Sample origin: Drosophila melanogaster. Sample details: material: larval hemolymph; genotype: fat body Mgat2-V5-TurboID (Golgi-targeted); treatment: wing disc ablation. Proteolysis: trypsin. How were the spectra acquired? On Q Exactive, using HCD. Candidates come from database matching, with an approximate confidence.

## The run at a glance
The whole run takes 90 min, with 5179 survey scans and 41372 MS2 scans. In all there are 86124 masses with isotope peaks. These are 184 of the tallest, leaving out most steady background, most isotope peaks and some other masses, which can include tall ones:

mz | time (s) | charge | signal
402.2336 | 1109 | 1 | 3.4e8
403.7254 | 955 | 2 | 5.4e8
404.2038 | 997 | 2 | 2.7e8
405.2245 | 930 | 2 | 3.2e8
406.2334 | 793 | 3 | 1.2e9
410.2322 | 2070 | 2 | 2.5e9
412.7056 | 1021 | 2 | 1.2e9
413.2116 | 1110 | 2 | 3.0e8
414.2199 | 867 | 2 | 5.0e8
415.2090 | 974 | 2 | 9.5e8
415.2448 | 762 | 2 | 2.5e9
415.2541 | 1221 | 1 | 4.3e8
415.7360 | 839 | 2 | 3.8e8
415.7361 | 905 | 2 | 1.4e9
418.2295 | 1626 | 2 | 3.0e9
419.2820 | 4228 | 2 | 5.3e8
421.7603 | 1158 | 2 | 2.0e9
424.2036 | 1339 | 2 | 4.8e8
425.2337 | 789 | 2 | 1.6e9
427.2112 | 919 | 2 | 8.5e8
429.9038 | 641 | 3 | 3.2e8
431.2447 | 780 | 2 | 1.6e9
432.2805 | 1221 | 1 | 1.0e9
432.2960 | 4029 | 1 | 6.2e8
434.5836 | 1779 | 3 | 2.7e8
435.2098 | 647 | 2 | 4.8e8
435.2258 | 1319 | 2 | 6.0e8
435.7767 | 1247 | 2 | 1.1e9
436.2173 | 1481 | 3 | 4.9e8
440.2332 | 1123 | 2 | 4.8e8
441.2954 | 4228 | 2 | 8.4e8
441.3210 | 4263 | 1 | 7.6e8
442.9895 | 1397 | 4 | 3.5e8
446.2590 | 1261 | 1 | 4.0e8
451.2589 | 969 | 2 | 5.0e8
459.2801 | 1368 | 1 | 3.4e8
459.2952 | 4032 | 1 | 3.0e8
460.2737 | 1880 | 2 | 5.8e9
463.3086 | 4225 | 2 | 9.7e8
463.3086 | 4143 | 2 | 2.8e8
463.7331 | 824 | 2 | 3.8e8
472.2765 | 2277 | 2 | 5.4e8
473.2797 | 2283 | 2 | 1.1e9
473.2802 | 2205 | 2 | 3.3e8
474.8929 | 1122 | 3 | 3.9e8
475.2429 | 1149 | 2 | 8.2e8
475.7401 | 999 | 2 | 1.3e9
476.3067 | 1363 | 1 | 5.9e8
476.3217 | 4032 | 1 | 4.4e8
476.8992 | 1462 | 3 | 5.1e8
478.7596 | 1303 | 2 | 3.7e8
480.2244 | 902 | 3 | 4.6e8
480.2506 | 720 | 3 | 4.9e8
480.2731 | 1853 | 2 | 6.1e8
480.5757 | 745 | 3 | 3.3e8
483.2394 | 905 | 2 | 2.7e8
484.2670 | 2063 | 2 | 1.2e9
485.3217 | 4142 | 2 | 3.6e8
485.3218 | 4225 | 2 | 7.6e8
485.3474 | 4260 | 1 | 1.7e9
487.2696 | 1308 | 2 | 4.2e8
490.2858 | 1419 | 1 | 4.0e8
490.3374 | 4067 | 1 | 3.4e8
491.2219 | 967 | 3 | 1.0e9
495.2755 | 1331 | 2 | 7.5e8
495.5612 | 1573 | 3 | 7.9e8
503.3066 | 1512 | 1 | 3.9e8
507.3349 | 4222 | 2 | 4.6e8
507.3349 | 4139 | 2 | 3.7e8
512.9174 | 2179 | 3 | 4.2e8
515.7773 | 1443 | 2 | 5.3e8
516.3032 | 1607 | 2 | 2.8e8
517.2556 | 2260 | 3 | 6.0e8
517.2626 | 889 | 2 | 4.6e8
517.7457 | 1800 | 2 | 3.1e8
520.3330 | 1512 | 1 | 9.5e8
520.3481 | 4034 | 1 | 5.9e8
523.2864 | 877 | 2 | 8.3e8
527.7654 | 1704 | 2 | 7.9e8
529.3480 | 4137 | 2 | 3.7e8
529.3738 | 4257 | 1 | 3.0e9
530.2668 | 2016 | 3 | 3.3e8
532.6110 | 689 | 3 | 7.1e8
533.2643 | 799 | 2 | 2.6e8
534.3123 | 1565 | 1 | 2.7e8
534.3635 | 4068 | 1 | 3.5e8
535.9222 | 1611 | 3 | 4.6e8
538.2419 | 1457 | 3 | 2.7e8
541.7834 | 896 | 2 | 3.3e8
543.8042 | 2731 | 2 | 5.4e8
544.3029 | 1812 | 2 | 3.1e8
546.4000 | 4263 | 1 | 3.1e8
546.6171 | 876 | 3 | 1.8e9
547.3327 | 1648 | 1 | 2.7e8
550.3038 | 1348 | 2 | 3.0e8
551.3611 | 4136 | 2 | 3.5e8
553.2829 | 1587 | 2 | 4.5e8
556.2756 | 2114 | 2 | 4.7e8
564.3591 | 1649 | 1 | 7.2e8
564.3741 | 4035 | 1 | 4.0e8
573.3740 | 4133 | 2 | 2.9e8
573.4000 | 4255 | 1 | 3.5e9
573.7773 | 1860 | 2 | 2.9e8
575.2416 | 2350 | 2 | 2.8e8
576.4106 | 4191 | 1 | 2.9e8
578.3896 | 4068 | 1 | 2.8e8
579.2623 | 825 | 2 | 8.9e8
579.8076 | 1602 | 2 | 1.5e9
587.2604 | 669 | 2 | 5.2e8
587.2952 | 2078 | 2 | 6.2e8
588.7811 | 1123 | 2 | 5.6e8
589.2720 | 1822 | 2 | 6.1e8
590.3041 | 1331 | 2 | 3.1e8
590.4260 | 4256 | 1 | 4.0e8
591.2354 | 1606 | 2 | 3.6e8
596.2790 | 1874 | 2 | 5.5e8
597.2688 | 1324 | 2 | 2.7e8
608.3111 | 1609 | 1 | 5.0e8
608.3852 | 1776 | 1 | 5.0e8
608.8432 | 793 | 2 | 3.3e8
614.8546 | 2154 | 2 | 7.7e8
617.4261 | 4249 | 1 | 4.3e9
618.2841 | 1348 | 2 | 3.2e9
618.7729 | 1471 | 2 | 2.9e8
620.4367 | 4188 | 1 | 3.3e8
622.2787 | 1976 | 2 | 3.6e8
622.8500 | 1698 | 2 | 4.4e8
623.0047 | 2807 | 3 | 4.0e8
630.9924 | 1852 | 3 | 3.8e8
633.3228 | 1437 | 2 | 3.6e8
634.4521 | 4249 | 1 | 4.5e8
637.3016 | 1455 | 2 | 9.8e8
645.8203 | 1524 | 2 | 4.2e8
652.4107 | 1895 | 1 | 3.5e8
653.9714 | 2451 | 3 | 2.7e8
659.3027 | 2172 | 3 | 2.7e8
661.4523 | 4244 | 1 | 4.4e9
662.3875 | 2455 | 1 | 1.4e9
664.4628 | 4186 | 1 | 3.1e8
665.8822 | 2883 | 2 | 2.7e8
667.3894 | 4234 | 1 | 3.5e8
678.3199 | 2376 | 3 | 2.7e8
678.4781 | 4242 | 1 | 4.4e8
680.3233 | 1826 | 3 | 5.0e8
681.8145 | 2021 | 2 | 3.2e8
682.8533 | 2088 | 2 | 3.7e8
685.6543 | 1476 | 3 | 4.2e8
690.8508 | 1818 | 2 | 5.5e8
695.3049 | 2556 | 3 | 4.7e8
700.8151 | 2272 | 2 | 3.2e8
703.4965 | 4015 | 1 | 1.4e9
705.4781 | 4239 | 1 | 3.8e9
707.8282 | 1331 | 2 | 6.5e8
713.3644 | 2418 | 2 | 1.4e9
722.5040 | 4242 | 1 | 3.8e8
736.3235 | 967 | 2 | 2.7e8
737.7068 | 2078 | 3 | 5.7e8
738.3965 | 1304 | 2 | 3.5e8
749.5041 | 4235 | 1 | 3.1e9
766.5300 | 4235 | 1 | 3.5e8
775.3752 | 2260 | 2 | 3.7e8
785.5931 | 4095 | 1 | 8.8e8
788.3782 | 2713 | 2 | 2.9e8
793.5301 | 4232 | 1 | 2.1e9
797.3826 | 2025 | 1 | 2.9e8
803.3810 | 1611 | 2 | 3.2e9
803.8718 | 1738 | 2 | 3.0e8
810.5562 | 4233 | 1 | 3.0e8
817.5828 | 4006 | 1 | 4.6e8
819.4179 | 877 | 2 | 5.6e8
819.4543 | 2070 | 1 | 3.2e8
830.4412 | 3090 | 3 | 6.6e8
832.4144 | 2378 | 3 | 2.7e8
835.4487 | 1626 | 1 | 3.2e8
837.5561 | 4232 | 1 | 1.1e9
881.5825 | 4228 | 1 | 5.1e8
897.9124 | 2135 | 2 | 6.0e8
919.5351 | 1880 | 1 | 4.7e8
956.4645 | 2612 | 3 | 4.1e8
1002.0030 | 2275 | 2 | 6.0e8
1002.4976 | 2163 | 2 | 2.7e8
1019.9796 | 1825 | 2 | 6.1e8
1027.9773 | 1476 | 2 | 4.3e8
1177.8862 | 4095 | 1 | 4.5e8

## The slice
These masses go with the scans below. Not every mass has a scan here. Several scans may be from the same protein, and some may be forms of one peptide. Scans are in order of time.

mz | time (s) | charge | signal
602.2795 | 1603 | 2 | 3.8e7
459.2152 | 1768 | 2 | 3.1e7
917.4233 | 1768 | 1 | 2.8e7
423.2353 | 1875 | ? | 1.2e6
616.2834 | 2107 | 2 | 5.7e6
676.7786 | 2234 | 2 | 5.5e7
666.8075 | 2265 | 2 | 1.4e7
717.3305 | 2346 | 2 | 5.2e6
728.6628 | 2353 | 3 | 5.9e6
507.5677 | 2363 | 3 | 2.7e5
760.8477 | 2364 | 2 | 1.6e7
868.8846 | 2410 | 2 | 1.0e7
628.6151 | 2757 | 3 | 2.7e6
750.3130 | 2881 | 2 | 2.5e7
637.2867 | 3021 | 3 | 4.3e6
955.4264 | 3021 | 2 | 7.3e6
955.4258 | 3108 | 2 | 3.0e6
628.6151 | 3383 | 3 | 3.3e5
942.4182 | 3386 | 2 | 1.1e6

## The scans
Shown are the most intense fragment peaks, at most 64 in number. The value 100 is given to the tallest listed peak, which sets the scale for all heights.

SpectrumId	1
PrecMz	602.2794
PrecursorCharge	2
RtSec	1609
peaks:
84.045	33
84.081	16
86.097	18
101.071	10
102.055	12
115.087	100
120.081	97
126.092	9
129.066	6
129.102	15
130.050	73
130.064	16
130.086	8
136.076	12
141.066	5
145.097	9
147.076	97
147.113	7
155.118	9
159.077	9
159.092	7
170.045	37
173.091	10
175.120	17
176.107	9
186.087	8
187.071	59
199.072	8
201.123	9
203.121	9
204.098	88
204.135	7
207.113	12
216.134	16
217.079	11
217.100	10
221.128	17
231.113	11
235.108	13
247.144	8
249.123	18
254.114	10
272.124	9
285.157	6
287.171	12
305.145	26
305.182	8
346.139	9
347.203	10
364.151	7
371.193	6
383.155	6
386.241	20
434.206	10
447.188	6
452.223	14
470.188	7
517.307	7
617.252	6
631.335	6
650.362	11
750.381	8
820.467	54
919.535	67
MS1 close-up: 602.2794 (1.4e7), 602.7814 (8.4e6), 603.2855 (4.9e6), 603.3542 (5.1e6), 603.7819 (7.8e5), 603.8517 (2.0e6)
Fragment assignments:
84.05 imm E-H2O
101.07 imm Q
102.06 imm E
120.08 imm F
129.07 y1-H2O
130.05 y1-NH3
141.07 int. TG-H2O
147.08 y1
159.08 int. TG
186.09 y2-H2O
187.07 y2-NH3
201.12 int. TV
204.10 y2
207.11 a2
217.10 b2-H2O
221.13 int. FT-CO
231.11 int. FT-H2O
235.11 b2
247.14 int. VF
249.12 int. FT
305.15 y3
346.14 b3-H2O
364.15 b3
434.21 y4-H2O
Rank 1: FSESTTVFTGQ, 99%
Source protein: Avidin (AVD, P02701, Gallus gallus), a common contaminant

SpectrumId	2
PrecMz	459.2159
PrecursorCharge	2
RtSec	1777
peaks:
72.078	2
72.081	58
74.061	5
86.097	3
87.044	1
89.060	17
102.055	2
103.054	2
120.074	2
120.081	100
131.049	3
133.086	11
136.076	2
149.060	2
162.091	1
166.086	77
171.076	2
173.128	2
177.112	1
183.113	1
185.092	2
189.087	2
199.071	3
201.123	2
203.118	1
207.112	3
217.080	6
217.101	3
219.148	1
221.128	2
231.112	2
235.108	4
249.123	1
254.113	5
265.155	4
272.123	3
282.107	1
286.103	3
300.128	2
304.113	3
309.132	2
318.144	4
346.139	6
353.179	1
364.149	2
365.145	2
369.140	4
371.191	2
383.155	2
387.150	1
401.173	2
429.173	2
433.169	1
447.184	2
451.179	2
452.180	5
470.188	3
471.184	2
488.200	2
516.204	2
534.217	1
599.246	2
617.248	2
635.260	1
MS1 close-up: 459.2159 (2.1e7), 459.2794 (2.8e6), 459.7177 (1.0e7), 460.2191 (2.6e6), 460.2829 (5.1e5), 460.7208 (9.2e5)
Fragment assignments:
72.08 imm V
74.06 imm T
102.06 imm E
120.08 imm F
166.09 y1
171.08 int. ST-H2O
173.13 int. TV-CO
183.11 int. TV-H2O
189.09 int. ST
199.07 int. SE-H2O
201.12 int. TV
207.11 a2
217.08 int. SE
235.11 b2
265.16 y2
286.10 int. SES-H2O
304.11 int. SES
346.14 b3-H2O
364.15 b3
433.17 b4-H2O
451.18 b4
534.22 b5-H2O
Rank 1: FSESTTVF, 95%
Source protein: Avidin (AVD, P02701, Gallus gallus), a common contaminant

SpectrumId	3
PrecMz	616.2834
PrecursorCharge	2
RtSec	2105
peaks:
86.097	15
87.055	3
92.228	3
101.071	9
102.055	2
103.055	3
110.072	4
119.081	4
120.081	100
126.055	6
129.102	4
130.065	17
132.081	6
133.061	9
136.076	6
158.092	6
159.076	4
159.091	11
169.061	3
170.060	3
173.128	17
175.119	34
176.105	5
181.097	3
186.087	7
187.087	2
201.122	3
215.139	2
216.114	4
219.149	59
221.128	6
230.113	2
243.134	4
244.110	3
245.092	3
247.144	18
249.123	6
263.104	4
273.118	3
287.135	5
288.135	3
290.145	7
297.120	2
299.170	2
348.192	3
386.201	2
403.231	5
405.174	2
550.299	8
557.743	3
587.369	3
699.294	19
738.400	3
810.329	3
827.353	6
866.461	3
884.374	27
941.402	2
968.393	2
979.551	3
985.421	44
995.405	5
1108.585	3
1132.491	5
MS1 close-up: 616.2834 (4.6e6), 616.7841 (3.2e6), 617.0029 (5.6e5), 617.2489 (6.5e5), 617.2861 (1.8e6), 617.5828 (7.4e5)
Fragment assignments:
86.10 imm L/I
101.07 imm Q
120.08 imm F
158.09 y1-NH3
159.08 int. TG
175.12 y1
186.09 int. GQ
219.15 a2
221.13 int. FT-CO
247.14 b2
249.12 int. FT
273.12 y2-NH3
287.14 int. TGQ
290.15 y2
348.19 b3
386.20 y3-NH3
403.23 y3
405.17 y6-H2O²⁺
550.30 y4
557.74 y9-H2O²⁺
699.29 y5
810.33 y6-NH3
827.35 y6
884.37 y7
968.39 y8-NH3
985.42 y8
1132.49 y9
Rank 1: VFTGQC[+45.9877]FIDR, 90%
Source protein: Avidin (AVD, P02701, Gallus gallus), a common contaminant

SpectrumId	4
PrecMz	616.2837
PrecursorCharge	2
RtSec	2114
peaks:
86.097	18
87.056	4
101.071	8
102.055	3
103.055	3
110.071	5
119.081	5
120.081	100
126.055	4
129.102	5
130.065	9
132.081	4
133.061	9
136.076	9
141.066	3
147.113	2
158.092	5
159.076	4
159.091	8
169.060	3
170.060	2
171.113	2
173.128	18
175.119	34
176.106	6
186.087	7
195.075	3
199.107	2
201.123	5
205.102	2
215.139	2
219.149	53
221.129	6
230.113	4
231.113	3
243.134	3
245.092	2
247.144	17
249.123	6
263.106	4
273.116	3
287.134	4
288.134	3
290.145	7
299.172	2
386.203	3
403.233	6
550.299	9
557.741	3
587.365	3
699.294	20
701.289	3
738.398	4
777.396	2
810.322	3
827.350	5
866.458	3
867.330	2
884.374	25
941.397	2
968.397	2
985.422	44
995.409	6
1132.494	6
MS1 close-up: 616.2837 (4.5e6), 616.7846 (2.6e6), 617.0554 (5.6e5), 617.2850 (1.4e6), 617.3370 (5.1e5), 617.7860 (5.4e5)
The same precursor as scan 3 and at about the same time. The peaks in common include scan 3's y2, y3, y4, y5, y6, y7, y8 and y9.
Fragment assignments:
86.10 imm L/I
101.07 imm Q
120.08 imm F
141.07 int. TG-H2O
158.09 y1-NH3
159.08 int. TG
175.12 y1
186.09 int. GQ
219.15 a2
221.13 int. FT-CO
231.11 int. FT-H2O
247.14 b2
249.12 int. FT
273.12 y2-NH3
287.13 int. TGQ
290.15 y2
386.20 y3-NH3
403.23 y3
550.30 y4
557.74 y9-H2O²⁺
699.29 y5
810.32 y6-NH3
827.35 y6
884.37 y7
968.40 y8-NH3
985.42 y8
1132.49 y9
Rank 1: VFTGQC[+45.9877]FIDR, 90%
Source protein: Avidin (AVD, P02701, Gallus gallus), a common contaminant

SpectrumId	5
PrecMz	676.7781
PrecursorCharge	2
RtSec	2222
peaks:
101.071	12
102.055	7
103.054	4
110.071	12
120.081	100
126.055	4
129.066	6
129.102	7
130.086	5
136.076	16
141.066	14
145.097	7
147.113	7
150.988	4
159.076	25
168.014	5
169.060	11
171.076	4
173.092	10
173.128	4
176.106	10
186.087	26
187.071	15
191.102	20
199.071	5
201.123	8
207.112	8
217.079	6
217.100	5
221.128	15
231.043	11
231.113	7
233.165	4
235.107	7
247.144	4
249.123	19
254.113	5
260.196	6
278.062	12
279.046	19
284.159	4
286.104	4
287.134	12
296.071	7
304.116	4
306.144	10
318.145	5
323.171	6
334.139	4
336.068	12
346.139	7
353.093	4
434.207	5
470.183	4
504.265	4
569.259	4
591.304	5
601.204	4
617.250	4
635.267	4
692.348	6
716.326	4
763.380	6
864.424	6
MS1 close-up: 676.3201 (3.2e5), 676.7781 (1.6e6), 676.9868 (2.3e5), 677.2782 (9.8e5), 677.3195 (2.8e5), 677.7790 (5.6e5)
Relative to scan 1, this peptide measures about 149.00 Da heavier. Recurring here: scan 1's b2. Moved by the same mass: that scan's y1 to 296.07 (y2 here), y2 to 353.09 (y3 here).
Fragment assignments:
101.07 imm Q
102.06 imm E
120.08 imm F
168.01 y1
207.11 a2
235.11 b2
278.06 y2-H2O
279.05 y2-NH3
287.13 int. TGQ
296.07 y2
306.14 int. FTG
336.07 y3-NH3
346.14 b3-H2O
353.09 y3
601.20 y5
635.27 b6-H2O
Rank 1: FSESTTVFTGQC[+45.9877], 80%
Source protein: Avidin (AVD, P02701, Gallus gallus), a common contaminant, if the peptide is right

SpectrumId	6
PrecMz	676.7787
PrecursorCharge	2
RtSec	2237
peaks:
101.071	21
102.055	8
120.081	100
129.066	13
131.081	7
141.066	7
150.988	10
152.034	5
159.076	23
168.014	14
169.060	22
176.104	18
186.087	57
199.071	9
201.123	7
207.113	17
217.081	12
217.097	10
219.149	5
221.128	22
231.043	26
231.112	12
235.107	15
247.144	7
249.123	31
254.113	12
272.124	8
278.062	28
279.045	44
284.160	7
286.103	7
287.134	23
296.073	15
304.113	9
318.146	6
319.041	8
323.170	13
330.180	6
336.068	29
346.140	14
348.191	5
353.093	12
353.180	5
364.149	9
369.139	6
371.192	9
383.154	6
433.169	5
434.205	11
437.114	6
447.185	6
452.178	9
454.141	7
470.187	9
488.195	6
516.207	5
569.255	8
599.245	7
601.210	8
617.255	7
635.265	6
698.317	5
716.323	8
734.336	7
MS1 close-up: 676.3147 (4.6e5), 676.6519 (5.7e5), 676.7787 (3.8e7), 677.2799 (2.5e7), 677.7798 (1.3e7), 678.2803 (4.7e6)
Against scan 1, this peptide measures about 149.00 Da heavier. The peaks in common include that scan's b2 and b3. Moved by the same mass: scan 1's y1 to 296.07 (y2 here), y2 to 353.09 (y3 here), y3 to 454.14 (y4 here).
Fragment assignments:
101.07 imm Q
102.06 imm E
120.08 imm F
168.01 y1
207.11 a2
217.10 b2-H2O
235.11 b2
278.06 y2-H2O
279.05 y2-NH3
286.10 int. SES-H2O
287.13 int. TGQ
296.07 y2
304.11 int. SES
330.18 int. TVF-H2O
336.07 y3-NH3
346.14 b3-H2O
348.19 int. TVF
353.09 y3
364.15 b3
433.17 b4-H2O
434.21 int. FTGQ
437.11 y4-NH3
454.14 y4
601.21 y5
635.27 b6-H2O
734.34 b7-H2O
Rank 1: FSESTTVFTGQC[+45.9877], 90%
Source protein: Avidin (AVD, P02701, Gallus gallus), a common contaminant

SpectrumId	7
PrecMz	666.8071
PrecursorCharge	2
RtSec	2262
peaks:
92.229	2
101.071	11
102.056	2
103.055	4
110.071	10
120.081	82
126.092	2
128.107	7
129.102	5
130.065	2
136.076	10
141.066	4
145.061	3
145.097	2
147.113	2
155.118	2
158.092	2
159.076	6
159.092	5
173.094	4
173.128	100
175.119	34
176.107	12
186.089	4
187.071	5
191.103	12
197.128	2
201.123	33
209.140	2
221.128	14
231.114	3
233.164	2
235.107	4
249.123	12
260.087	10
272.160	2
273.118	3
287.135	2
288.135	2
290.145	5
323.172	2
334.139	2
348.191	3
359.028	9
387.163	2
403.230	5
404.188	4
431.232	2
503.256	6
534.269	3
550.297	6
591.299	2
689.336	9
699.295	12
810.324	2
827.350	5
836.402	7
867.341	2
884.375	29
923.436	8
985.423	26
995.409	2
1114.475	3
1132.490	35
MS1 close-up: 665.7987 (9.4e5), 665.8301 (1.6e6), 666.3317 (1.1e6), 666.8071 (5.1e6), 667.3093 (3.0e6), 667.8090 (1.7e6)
Compared with scan 4, the neutral mass is about 101.05 Da heavier. Shared peaks include scan 4's y2, y3, y4, y5, y6, y7, y8 and y9. Moved by the same mass: scan 4's b2 to 348.19 (b3 here).
Fragment assignments:
101.07 imm Q
120.08 imm F
141.07 int. TG-H2O
158.09 y1-NH3
159.08 int. TG
173.13 a2
175.12 y1
186.09 int. GQ
201.12 b2
221.13 int. FT-CO
231.11 int. FT-H2O
249.12 int. FT
273.12 y2-NH3
287.14 int. TGQ
290.15 y2
348.19 b3
403.23 y3
431.23 b4-H2O
550.30 y4
699.30 y5
810.32 y6-NH3
827.35 y6
867.34 y7-NH3
884.38 y7
985.42 y8
1114.48 y9-H2O
1132.49 y9
Rank 1: TVFTGQC[+45.9877]FIDR, 90%
Source protein: Avidin (AVD, P02701, Gallus gallus), a common contaminant

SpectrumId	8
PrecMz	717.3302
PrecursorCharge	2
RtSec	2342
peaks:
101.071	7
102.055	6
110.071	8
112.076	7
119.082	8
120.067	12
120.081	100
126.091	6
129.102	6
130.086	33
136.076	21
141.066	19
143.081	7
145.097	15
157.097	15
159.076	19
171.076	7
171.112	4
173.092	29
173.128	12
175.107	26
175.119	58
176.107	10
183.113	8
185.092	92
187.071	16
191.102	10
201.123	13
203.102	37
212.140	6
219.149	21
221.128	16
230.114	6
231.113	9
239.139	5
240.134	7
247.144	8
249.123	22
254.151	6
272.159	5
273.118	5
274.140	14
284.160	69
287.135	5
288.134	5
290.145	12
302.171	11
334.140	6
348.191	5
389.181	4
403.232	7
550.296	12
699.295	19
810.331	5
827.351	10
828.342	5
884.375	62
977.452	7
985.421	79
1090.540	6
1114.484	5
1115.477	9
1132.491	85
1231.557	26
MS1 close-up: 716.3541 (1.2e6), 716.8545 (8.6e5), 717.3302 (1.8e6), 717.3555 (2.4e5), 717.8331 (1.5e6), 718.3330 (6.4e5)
Relative to scan 7, this peptide measures about 101.05 Da heavier. The peaks in common include that scan's y1, y2, y3, y5, y6, y8 and y9. Shifted by that mass: that scan's b2 to 302.17 (b3 here).
Fragment assignments:
101.07 imm Q
120.08 imm F
141.07 int. TG-H2O
159.08 int. TG
173.13 int. TV-CO
175.11 a2
175.12 y1
183.11 int. TV-H2O
185.09 b2-H2O
201.12 int. TV
203.10 b2
219.15 int. VF-CO
221.13 int. FT-CO
231.11 int. FT-H2O
247.14 int. VF
249.12 int. FT
273.12 y2-NH3
284.16 b3-H2O
287.14 int. TGQ
290.15 y2
302.17 b3
348.19 int. TVF
403.23 y3
699.30 y5
810.33 y6-NH3
827.35 y6
985.42 y8
1114.48 y9-H2O
1132.49 y9
1231.56 y10
Rank 1: TTVFTGQC[+45.9877]FIDR, 90%
Source protein: Avidin (AVD, P02701, Gallus gallus), a common contaminant

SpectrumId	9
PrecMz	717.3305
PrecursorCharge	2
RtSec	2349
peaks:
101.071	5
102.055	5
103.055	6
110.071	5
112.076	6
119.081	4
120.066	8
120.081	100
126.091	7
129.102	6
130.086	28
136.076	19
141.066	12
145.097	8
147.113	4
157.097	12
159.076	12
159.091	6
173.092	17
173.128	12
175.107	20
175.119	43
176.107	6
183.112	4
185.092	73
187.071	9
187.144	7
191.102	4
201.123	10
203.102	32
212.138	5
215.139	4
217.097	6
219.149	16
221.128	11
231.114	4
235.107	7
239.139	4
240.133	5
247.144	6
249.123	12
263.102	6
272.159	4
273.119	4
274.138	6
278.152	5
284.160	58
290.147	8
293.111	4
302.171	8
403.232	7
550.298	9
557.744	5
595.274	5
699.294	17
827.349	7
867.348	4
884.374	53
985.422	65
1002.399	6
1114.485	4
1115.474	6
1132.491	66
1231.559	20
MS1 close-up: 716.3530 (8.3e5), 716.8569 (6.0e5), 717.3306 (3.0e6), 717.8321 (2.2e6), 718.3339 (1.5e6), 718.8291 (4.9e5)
Same precursor as scan 8 and at about the same time. The peaks in common include that scan's y1, y2, y3, y5, y6, y8, y9 and y10.
Fragment assignments:
101.07 imm Q
120.08 imm F
141.07 int. TG-H2O
159.08 int. TG
173.13 int. TV-CO
175.11 a2
175.12 y1
183.11 int. TV-H2O
185.09 b2-H2O
201.12 int. TV
203.10 b2
219.15 int. VF-CO
221.13 int. FT-CO
231.11 int. FT-H2O
247.14 int. VF
249.12 int. FT
273.12 y2-NH3
284.16 b3-H2O
290.15 y2
302.17 b3
403.23 y3
557.74 y9-H2O²⁺
699.29 y5
827.35 y6
985.42 y8
1114.49 y9-H2O
1115.47 y9-NH3
1132.49 y9
1231.56 y10
Rank 1: TTVFTGQC[+45.9877]FIDR, 90%
Source protein: Avidin (AVD, P02701, Gallus gallus), a common contaminant

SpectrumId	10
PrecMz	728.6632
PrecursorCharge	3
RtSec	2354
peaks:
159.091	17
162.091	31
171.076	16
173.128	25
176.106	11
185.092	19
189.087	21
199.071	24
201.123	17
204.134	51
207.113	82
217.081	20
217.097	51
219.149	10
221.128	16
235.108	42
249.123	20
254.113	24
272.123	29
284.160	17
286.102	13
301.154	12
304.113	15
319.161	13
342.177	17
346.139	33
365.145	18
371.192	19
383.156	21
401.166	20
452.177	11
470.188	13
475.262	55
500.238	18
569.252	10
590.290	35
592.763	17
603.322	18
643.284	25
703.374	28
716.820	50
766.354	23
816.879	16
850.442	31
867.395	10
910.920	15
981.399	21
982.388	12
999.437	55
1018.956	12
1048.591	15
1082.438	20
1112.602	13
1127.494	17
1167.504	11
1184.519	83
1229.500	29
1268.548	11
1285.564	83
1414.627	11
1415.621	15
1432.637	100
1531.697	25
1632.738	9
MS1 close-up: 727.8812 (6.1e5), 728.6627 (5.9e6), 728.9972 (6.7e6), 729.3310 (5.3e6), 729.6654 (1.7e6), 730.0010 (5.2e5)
Relative to scan 6, the neutral mass is about 831.42 Da heavier. Recurring here: that scan's b2. Moved by the same mass: scan 6's y1 to 999.44 (y8 here), y2 to 1127.49 (y9 here), y3 to 1184.52 (y10 here), y4 to 1285.56 (y11 here), y5 to 1432.64 (y12 here).
Fragment assignments:
171.08 int. ST-H2O
173.13 int. TV-CO
189.09 int. ST
199.07 int. SE-H2O
201.12 int. TV
204.13 y2
207.11 a2
217.08 int. SE
217.10 b2-H2O
221.13 int. FT-CO
235.11 b2
249.12 int. FT
286.10 int. SES-H2O
304.11 int. SES
319.16 y3
346.14 b3-H2O
475.26 y4
590.29 y5
592.76 y10²⁺
643.28 y11²⁺
703.37 y6
716.82 y12²⁺
766.35 y13²⁺
816.88 y14²⁺
850.44 y7
867.40 y15²⁺
910.92 y16²⁺
999.44 y8
1018.96 y18²⁺
1127.49 y9
1184.52 y10
1268.55 y11-NH3
1285.56 y11
1414.63 y12-H2O
1415.62 y12-H2O isotope
1432.64 y12
1531.70 y13
1632.74 y14
Rank 1: FSESTTVFTGQC[+45.9877]FIDRN[+0.9840]GK, 90%
Source protein: Avidin (AVD, P02701, Gallus gallus), a common contaminant

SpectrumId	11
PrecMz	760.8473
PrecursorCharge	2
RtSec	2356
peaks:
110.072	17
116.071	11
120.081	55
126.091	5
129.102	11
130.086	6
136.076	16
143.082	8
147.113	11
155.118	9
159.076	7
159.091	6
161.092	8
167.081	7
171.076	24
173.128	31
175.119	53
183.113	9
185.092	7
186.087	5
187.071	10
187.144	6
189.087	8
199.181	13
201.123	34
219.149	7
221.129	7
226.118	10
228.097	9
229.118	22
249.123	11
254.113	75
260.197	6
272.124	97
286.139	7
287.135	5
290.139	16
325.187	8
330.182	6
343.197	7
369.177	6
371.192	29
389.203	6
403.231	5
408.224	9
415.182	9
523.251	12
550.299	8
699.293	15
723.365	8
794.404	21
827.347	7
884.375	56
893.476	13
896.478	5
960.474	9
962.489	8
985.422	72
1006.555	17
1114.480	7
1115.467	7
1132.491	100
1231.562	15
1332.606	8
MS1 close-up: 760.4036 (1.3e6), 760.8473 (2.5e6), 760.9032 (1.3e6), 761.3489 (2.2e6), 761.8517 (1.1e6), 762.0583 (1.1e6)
Against scan 9, the neutral mass is about 87.03 Da heavier. The peaks in common include scan 9's y1, y3, y5, y6, y8 and y9. Moved by the same mass: scan 9's b3 to 389.20 (b4 here).
Fragment assignments:
120.08 imm F
159.08 int. TG
161.09 a2
171.08 b2-H2O
173.13 int. TV-CO
175.12 y1
183.11 int. TV-H2O
186.09 int. GQ
189.09 b2
201.12 int. TV
221.13 int. FT-CO
229.12 int. ID
249.12 int. FT
272.12 b3-H2O
287.14 int. TGQ
371.19 b4-H2O
389.20 b4
403.23 y3
550.30 y4
699.29 y5
827.35 y6
884.38 y7
985.42 y8
1114.48 y9-H2O
1115.47 y9-NH3
1132.49 y9
1332.61 y11
Rank 1: STTVFTGQC[+45.9877]FIDR, 90%
Source protein: Avidin (AVD, P02701, Gallus gallus), a common contaminant

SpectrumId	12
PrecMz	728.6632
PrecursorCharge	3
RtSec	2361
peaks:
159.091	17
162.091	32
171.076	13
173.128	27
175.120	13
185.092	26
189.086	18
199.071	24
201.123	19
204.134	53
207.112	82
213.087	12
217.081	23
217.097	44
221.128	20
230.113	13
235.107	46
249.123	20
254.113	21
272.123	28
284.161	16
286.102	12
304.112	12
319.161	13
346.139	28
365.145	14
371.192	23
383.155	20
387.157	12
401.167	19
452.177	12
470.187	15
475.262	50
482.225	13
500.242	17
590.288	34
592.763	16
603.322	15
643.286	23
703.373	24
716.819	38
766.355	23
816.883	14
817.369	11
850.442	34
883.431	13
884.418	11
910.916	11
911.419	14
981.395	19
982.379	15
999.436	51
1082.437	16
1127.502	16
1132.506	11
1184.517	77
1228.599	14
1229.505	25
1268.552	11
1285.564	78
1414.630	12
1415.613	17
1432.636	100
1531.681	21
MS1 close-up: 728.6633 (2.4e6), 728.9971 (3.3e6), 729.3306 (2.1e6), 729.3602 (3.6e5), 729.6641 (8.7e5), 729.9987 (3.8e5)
Same precursor as scan 10 and at about the same time. Shared peaks include scan 10's y10²⁺, y11, y11²⁺, y12, y12²⁺, y13²⁺, y14²⁺ and y16²⁺.
Fragment assignments:
171.08 int. ST-H2O
173.13 int. TV-CO
189.09 int. ST
199.07 int. SE-H2O
201.12 int. TV
204.13 y2
207.11 a2
217.08 int. SE
217.10 b2-H2O
221.13 int. FT-CO
235.11 b2
249.12 int. FT
286.10 int. SES-H2O
304.11 int. SES
319.16 y3
346.14 b3-H2O
475.26 y4
590.29 y5
592.76 y10²⁺
643.29 y11²⁺
703.37 y6
716.82 y12²⁺
766.36 y13²⁺
816.88 y14²⁺
850.44 y7
910.92 y16²⁺
911.42 y16²⁺ isotope
999.44 y8
1127.50 y9
1184.52 y10
1285.56 y11
1414.63 y12-H2O
1415.61 y12-NH3
1432.64 y12
Rank 1: FSESTTVFTGQC[+45.9877]FIDRN[+0.9840]GK, 90%
Source protein: Avidin (AVD, P02701, Gallus gallus), a common contaminant

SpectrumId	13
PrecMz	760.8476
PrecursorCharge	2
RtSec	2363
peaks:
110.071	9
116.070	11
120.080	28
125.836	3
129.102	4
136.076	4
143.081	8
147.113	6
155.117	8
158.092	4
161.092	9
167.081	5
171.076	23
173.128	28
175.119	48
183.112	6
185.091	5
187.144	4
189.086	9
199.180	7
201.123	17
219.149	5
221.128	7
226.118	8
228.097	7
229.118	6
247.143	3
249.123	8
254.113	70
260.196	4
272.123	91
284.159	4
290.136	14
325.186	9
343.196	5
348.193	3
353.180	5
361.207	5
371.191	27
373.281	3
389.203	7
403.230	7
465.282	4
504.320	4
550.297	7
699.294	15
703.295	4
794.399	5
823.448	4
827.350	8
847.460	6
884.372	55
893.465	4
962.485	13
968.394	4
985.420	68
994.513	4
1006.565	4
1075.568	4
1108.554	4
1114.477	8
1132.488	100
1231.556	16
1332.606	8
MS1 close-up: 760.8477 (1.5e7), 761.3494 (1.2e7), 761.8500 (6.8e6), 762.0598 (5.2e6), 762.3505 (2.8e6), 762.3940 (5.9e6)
Same precursor as scan 11 and at about the same time. Shared peaks include scan 11's y3, y4, y5, y6, y7, y8, y9 and y11.
Fragment assignments:
120.08 imm F
158.09 y1-NH3
161.09 a2
171.08 b2-H2O
173.13 int. TV-CO
175.12 y1
183.11 int. TV-H2O
189.09 b2
201.12 int. TV
219.15 int. VF-CO
221.13 int. FT-CO
229.12 int. ID
247.14 int. VF
249.12 int. FT
272.12 b3-H2O
290.14 b3
348.19 int. TVF
361.21 a4
371.19 b4-H2O
389.20 b4
403.23 y3
550.30 y4
699.29 y5
827.35 y6
884.37 y7
968.39 y8-NH3
985.42 y8
1114.48 y9-H2O
1132.49 y9
1231.56 b11
1332.61 y11
Rank 1: STTVFTGQC[+45.9877]FIDR, 90%
Source protein: Avidin (AVD, P02701, Gallus gallus), a common contaminant

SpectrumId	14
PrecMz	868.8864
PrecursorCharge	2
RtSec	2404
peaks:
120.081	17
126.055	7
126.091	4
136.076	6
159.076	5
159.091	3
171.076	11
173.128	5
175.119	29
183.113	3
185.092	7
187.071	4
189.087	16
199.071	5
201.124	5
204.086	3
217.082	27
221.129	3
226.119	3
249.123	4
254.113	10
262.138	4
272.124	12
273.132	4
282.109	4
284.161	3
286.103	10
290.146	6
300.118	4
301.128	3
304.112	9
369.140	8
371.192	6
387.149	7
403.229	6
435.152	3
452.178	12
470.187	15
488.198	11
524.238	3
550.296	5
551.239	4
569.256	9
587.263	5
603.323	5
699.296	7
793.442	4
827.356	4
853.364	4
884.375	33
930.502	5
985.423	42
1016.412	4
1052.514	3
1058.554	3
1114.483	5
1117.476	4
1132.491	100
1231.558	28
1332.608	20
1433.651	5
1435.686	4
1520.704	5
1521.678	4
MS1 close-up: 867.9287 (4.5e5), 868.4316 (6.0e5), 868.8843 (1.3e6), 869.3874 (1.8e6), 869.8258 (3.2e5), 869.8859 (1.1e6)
Against scan 13, this peptide measures about 216.08 Da heavier. Recurring here: that scan's y3, y4, y5, y6, y7, y8, y9 and y11.
Fragment assignments:
120.08 imm F
159.08 int. TG
173.13 int. TV-CO
175.12 y1
183.11 int. TV-H2O
189.09 a2
199.07 b2-H2O
201.12 int. TV
217.08 b2
221.13 int. FT-CO
249.12 int. FT
286.10 b3-H2O
290.15 y2
304.11 b3
387.15 b4-H2O
403.23 y3
488.20 b5-H2O
550.30 y4
587.26 b6-H2O
699.30 y5
827.36 y6
884.38 y7
985.42 y8
1114.48 y9-H2O
1132.49 y9
1231.56 y10
1332.61 y11
1433.65 y12
Rank 1: SESTTVFTGQC[+45.9877]FIDR, 90%
Source protein: Avidin (AVD, P02701, Gallus gallus), a common contaminant

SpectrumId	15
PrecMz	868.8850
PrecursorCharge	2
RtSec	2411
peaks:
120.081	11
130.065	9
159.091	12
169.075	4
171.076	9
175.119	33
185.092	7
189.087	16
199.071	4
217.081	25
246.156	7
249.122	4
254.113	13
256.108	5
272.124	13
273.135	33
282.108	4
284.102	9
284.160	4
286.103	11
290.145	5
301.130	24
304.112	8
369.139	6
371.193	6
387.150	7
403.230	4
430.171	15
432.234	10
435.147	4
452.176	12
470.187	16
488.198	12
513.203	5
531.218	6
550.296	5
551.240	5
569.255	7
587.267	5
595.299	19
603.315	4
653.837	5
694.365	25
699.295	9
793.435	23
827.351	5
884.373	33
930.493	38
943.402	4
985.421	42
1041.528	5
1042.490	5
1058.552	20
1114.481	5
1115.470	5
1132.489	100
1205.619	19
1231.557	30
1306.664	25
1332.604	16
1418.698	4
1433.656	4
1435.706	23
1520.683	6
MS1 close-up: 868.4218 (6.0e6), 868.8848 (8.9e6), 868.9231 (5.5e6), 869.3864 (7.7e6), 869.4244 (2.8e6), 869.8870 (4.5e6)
The same precursor as scan 14 and at about the same time. Recurring here: scan 14's y5, y6, y7, y8, y9, y10, y11 and y12.
Fragment assignments:
120.08 imm F
175.12 y1
189.09 a2
199.07 b2-H2O
217.08 b2
249.12 int. FT
286.10 b3-H2O
290.15 y2
304.11 b3
387.15 b4-H2O
403.23 y3
488.20 b5-H2O
550.30 y4
587.27 b6-H2O
699.30 y5
827.35 y6
884.37 y7
985.42 y8
1114.48 y9-H2O
1115.47 y9-NH3
1132.49 y9
1231.56 y10
1332.60 y11
1433.66 y12
1520.68 y13
Rank 1: SESTTVFTGQC[+45.9877]FIDR, 90%
Source protein: Avidin (AVD, P02701, Gallus gallus), a common contaminant

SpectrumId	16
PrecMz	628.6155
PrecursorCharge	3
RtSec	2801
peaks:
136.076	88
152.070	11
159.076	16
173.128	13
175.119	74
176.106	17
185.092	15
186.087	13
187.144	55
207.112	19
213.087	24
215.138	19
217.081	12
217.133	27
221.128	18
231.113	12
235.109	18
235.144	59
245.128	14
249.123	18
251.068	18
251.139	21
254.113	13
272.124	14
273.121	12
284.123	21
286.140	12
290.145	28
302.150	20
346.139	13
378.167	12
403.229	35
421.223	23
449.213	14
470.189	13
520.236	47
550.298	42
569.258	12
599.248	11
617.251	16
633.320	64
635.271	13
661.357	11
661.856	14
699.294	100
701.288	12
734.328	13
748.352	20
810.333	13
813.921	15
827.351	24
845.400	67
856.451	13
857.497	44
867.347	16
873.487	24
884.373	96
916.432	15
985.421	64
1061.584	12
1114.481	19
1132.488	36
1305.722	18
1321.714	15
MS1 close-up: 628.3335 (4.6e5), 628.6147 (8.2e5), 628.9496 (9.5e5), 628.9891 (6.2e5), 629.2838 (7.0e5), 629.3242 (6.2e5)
Compared with scan 14, the neutral mass is about 147.07 Da heavier. Shared peaks include scan 14's y2, y3, y4, y5, y6, y7, y8 and y9.
Fragment assignments:
175.12 y1
207.11 a2
235.11 b2
273.12 y2-NH3
290.15 y2
346.14 b3-H2O
403.23 y3
550.30 y4
635.27 b6-H2O
699.29 y5
734.33 b7-H2O
810.33 y6-NH3
827.35 y6
867.35 y7-NH3
884.37 y7
985.42 y8
1114.48 y9-H2O
1132.49 y9
Rank 1: FSESTTVFTGQC[+45.9877]FIDR, 90%
Source protein: Avidin (AVD, P02701, Gallus gallus), a common contaminant

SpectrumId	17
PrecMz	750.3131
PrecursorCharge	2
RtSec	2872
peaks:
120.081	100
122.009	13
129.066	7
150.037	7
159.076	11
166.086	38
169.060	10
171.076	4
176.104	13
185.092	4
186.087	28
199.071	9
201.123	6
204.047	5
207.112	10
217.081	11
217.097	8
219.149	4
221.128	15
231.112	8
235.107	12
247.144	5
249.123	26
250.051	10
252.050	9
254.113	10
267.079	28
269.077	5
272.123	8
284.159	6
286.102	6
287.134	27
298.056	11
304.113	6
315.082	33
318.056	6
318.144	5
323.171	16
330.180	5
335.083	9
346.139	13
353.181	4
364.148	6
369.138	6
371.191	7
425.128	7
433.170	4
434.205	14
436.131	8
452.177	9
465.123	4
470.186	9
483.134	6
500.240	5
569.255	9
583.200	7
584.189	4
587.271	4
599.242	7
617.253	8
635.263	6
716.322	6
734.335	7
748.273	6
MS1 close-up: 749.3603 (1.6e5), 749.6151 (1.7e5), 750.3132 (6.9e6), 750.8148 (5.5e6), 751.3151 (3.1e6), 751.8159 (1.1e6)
Relative to scan 6, the neutral mass is about 147.07 Da heavier. Shared peaks include that scan's b2 and b3. Shifted by that mass: that scan's y1 to 315.08 (y2 here), y5 to 748.27 (y6 here).
Fragment assignments:
120.08 imm F
166.09 y1
207.11 a2
217.10 b2-H2O
235.11 b2
286.10 int. SES-H2O
287.13 int. TGQ
304.11 int. SES
315.08 y2
335.08 int. GQC[+45.9877]
346.14 b3-H2O
364.15 b3
425.13 y3-H2O
433.17 b4-H2O
434.21 int. FTGQ
436.13 int. TGQC[+45.9877]
483.13 y4-NH3
583.20 y5-H2O
635.26 b6-H2O
734.34 b7-H2O
748.27 y6
Rank 1: FSESTTVFTGQC[+45.9877]F, 85%
Source protein: Avidin (AVD, P02701, Gallus gallus), a common contaminant

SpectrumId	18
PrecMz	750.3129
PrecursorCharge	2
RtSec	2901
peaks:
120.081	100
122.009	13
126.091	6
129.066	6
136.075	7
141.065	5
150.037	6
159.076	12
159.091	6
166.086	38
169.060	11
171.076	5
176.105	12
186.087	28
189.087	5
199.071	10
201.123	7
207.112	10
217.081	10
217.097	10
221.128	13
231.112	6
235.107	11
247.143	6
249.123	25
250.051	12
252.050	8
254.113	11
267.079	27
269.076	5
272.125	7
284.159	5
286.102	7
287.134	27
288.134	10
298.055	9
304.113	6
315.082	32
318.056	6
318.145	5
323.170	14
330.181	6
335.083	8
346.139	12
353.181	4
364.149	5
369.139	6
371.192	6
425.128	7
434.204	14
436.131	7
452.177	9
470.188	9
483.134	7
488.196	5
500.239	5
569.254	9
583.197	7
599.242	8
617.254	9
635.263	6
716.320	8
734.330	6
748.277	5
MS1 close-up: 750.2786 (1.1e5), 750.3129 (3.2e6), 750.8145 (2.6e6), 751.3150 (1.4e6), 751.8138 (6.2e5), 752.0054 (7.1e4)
Same precursor as scan 17 and at about the same time. The peaks in common include that scan's b2, b3, y1, y2 and y6.
Fragment assignments:
120.08 imm F
166.09 y1
207.11 a2
217.10 b2-H2O
235.11 b2
286.10 int. SES-H2O
287.13 int. TGQ
304.11 int. SES
315.08 y2
335.08 int. GQC[+45.9877]
346.14 b3-H2O
364.15 b3
425.13 y3-H2O
434.20 int. FTGQ
436.13 int. TGQC[+45.9877]
483.13 y4-NH3
583.20 y5-H2O
635.26 b6-H2O
734.33 b7-H2O
748.28 y6
Rank 1: FSESTTVFTGQC[+45.9877]F, 85%
Source protein: Avidin (AVD, P02701, Gallus gallus), a common contaminant

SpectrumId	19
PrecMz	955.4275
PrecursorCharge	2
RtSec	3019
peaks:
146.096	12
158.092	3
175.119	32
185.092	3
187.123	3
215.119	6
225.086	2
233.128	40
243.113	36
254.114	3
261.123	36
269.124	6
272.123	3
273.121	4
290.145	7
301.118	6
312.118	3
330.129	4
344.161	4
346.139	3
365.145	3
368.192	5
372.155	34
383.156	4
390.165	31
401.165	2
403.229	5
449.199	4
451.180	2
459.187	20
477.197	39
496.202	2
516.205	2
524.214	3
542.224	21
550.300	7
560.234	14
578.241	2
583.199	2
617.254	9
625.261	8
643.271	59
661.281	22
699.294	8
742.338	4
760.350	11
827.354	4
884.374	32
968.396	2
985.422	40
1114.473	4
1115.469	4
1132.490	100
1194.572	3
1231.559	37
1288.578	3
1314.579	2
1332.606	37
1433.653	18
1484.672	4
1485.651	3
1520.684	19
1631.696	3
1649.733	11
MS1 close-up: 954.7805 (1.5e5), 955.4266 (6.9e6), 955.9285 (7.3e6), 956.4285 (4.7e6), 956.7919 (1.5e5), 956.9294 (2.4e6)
Fragment assignments:
146.10 a1
158.09 y1-NH3
175.12 y1
233.13 a2
243.11 b2-H2O
261.12 b2
273.12 y2-NH3
290.15 y2
372.16 b3-H2O
390.17 b3
403.23 y3
449.20 a4
459.19 b4-H2O
477.20 b4
550.30 y4
560.23 b5-H2O
578.24 b5
661.28 b6-H2O
699.29 y5
760.35 b7-H2O
827.35 y6
884.37 y7
968.40 y8-NH3
985.42 y8
1114.47 y9-H2O
1115.47 y9-NH3
1132.49 y9
1231.56 y10
1332.61 y11
1433.65 y12
1520.68 y13
1649.73 y14
Rank 1: [+26.0157]-FSESTTVFTGQC[+45.9877]FIDR, 40%
Source protein: Avidin (AVD, P02701, Gallus gallus), a common contaminant, if the peptide is right

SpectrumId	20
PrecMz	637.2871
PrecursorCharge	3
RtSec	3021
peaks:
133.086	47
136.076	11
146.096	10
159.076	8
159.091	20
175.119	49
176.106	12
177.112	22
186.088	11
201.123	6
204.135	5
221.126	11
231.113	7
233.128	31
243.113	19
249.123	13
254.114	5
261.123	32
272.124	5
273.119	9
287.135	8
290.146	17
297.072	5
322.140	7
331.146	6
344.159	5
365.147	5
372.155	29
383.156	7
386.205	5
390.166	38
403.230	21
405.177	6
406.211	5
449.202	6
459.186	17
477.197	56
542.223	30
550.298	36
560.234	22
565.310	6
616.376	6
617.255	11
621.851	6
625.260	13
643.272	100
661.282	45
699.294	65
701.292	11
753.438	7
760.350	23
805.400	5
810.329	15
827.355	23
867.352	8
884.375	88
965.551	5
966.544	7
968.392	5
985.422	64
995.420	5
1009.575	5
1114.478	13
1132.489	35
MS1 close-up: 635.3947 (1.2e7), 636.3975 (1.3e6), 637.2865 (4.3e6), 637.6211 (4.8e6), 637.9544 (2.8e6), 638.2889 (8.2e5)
Fragment assignments:
146.10 a1
159.08 int. TG
175.12 y1
186.09 int. GQ
201.12 int. TV
221.13 int. FT-CO
231.11 int. FT-H2O
233.13 a2
243.11 b2-H2O
249.12 int. FT
261.12 b2
273.12 y2-NH3
287.14 int. TGQ
290.15 y2
297.07 int. C[+45.9877]F
372.16 b3-H2O
386.21 y3-NH3
390.17 b3
403.23 y3
405.18 y6-H2O²⁺
449.20 a4
459.19 b4-H2O
477.20 b4
550.30 y4
560.23 b5-H2O
661.28 b6-H2O
699.29 y5
760.35 b7-H2O
810.33 y6-NH3
827.36 y6
867.35 y7-NH3
884.38 y7
968.39 y8-NH3
985.42 y8
1114.48 y9-H2O
1132.49 y9
Rank 1: [+26.0157]-FSESTTVFTGQC[+45.9877]FIDR, 40%
Source protein: Avidin (AVD, P02701, Gallus gallus), a common contaminant, if the peptide is right

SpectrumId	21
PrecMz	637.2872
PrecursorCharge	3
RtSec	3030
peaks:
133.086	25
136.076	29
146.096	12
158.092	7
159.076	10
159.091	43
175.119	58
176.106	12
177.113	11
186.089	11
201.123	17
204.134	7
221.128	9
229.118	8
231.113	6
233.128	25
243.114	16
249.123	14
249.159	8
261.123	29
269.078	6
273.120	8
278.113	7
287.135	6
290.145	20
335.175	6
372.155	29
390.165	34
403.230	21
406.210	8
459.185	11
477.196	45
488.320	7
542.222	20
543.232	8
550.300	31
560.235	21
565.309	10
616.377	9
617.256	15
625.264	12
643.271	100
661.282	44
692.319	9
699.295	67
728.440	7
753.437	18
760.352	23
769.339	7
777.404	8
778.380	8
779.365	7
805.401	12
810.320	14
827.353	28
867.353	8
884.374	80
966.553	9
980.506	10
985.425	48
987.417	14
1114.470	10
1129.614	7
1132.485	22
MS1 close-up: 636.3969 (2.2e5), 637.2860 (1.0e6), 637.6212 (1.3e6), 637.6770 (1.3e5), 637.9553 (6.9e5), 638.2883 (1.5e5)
Fragment assignments:
146.10 a1
158.09 y1-NH3
159.08 int. TG
175.12 y1
186.09 int. GQ
201.12 int. TV
221.13 int. FT-CO
229.12 int. ID
231.11 int. FT-H2O
233.13 a2
243.11 b2-H2O
249.12 int. FT
261.12 b2
273.12 y2-NH3
287.14 int. TGQ
290.15 y2
372.16 b3-H2O
390.17 b3
403.23 y3
459.19 b4-H2O
477.20 b4
550.30 y4
560.24 b5-H2O
661.28 b6-H2O
699.30 y5
760.35 b7-H2O
810.32 y6-NH3
827.35 y6
867.35 y7-NH3
884.37 y7
985.43 y8
1114.47 y9-H2O
1132.49 y9
Rank 1: [+26.0157]-FSESTTVFTGQC[+45.9877]FIDR, 40%
Source protein: Avidin (AVD, P02701, Gallus gallus), a common contaminant, if the peptide is right

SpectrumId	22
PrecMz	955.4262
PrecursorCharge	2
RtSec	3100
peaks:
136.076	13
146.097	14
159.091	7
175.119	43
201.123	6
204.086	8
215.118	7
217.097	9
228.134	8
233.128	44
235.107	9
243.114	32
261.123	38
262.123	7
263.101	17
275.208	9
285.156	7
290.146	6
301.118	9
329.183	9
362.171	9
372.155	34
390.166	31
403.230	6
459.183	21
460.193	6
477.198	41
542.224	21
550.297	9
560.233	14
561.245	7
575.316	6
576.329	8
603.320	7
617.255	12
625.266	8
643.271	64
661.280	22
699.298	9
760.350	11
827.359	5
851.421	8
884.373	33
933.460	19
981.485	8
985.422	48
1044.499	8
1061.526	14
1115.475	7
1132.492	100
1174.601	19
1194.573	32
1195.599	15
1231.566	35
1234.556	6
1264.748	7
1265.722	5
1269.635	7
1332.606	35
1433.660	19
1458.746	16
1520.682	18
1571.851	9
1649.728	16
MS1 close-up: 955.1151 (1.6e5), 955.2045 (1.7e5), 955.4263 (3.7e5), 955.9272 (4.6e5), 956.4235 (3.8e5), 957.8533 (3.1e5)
Fragment assignments:
146.10 a1
175.12 y1
201.12 int. TV
233.13 a2
243.11 b2-H2O
261.12 b2
290.15 y2
362.17 a3
372.16 b3-H2O
390.17 b3
403.23 y3
459.18 b4-H2O
477.20 b4
550.30 y4
560.23 b5-H2O
661.28 b6-H2O
699.30 y5
760.35 b7-H2O
827.36 y6
884.37 y7
985.42 y8
1115.48 y9-NH3
1132.49 y9
1231.57 y10
1332.61 y11
1433.66 y12
1520.68 y13
1649.73 y14
Rank 1: [+26.0157]-FSESTTVFTGQC[+45.9877]FIDR, 35%
Source protein: Avidin (AVD, P02701, Gallus gallus), a common contaminant, if the peptide is right

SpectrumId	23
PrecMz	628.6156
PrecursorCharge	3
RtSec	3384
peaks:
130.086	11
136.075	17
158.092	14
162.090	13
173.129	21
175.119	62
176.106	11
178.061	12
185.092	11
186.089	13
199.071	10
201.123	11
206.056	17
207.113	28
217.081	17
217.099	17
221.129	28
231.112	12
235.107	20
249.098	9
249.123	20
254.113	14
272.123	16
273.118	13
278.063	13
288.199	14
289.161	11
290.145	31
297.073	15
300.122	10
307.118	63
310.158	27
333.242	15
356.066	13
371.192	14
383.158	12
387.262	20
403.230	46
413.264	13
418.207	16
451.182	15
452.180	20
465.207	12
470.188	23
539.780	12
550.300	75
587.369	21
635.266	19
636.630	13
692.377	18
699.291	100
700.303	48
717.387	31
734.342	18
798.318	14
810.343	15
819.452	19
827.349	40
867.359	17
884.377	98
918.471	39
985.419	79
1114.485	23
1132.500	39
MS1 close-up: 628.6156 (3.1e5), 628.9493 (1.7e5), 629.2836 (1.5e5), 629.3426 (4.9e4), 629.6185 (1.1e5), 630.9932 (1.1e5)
Same precursor as scan 16, but 10 min later. Recurring here: that scan's y2, y3, y4, y5, y6, y7, y8 and y9.
Fragment assignments:
158.09 y1-NH3
173.13 int. TV-CO
175.12 y1
186.09 int. GQ
199.07 int. SE-H2O
201.12 int. TV
207.11 a2
217.08 int. SE
217.10 b2-H2O
221.13 int. FT-CO
231.11 int. FT-H2O
235.11 b2
249.12 int. FT
273.12 y2-NH3
278.06 int. QC[+45.9877]
290.15 y2
297.07 int. C[+45.9877]F
403.23 y3
451.18 b4
550.30 y4
635.27 b6-H2O
699.29 y5
734.34 b7-H2O
827.35 y6
867.36 y7-NH3
884.38 y7
985.42 y8
1114.49 y9-H2O
1132.50 y9
Rank 1: FSESTTVFTGQC[+45.9877]FIDR, 90%
Source protein: Avidin (AVD, P02701, Gallus gallus), a common contaminant

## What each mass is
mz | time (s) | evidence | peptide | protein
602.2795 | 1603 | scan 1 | FSESTTVFTGQ | AVD of Gallus gallus, a contaminant
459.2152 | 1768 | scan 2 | FSESTTVF | AVD of Gallus gallus, a contaminant
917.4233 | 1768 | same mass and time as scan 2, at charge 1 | FSESTTVF | AVD of Gallus gallus, a contaminant
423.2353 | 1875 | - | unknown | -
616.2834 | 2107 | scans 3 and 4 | VFTGQC[+45.9877]FIDR | AVD of Gallus gallus, a contaminant
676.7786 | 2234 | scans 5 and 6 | FSESTTVFTGQC[+45.9877] | AVD of Gallus gallus, a contaminant
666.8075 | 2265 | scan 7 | TVFTGQC[+45.9877]FIDR | AVD of Gallus gallus, a contaminant
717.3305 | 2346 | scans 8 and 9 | TTVFTGQC[+45.9877]FIDR | AVD of Gallus gallus, a contaminant
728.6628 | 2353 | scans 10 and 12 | FSESTTVFTGQC[+45.9877]FIDRN[+0.9840]GK | AVD of Gallus gallus, a contaminant
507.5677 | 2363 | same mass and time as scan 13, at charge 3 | STTVFTGQC[+45.9877]FIDR | AVD of Gallus gallus, a contaminant
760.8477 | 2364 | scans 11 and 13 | STTVFTGQC[+45.9877]FIDR | AVD of Gallus gallus, a contaminant
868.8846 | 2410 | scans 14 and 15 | SESTTVFTGQC[+45.9877]FIDR | AVD of Gallus gallus, a contaminant
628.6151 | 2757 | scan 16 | FSESTTVFTGQC[+45.9877]FIDR | AVD of Gallus gallus, a contaminant
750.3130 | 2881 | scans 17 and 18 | FSESTTVFTGQC[+45.9877]F | AVD of Gallus gallus, a contaminant
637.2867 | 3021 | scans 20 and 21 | [+26.0157]-FSESTTVFTGQC[+45.9877]FIDR (only a guess) | AVD of Gallus gallus, a contaminant, if the peptide is right
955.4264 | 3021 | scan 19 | [+26.0157]-FSESTTVFTGQC[+45.9877]FIDR (only a guess) | AVD of Gallus gallus, a contaminant, if the peptide is right
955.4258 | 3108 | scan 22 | [+26.0157]-FSESTTVFTGQC[+45.9877]FIDR (only a guess) | AVD of Gallus gallus, a contaminant, if the peptide is right
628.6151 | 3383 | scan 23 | FSESTTVFTGQC[+45.9877]FIDR | AVD of Gallus gallus, a contaminant
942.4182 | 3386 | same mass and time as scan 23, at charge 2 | FSESTTVFTGQC[+45.9877]FIDR | AVD of Gallus gallus, a contaminant

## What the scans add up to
- Scans 1, 2, 3, 4, 6, 7, 8, 9, 10, 11, 12, 13, 14, 15, 16, 17, 18 and 23: 11 peptides of Avidin (AVD, P02701, Gallus gallus), a common contaminant. These scans cover residues 96-114 of its 152 residues. Scans 5, 19, 20, 21 and 22 may belong here too.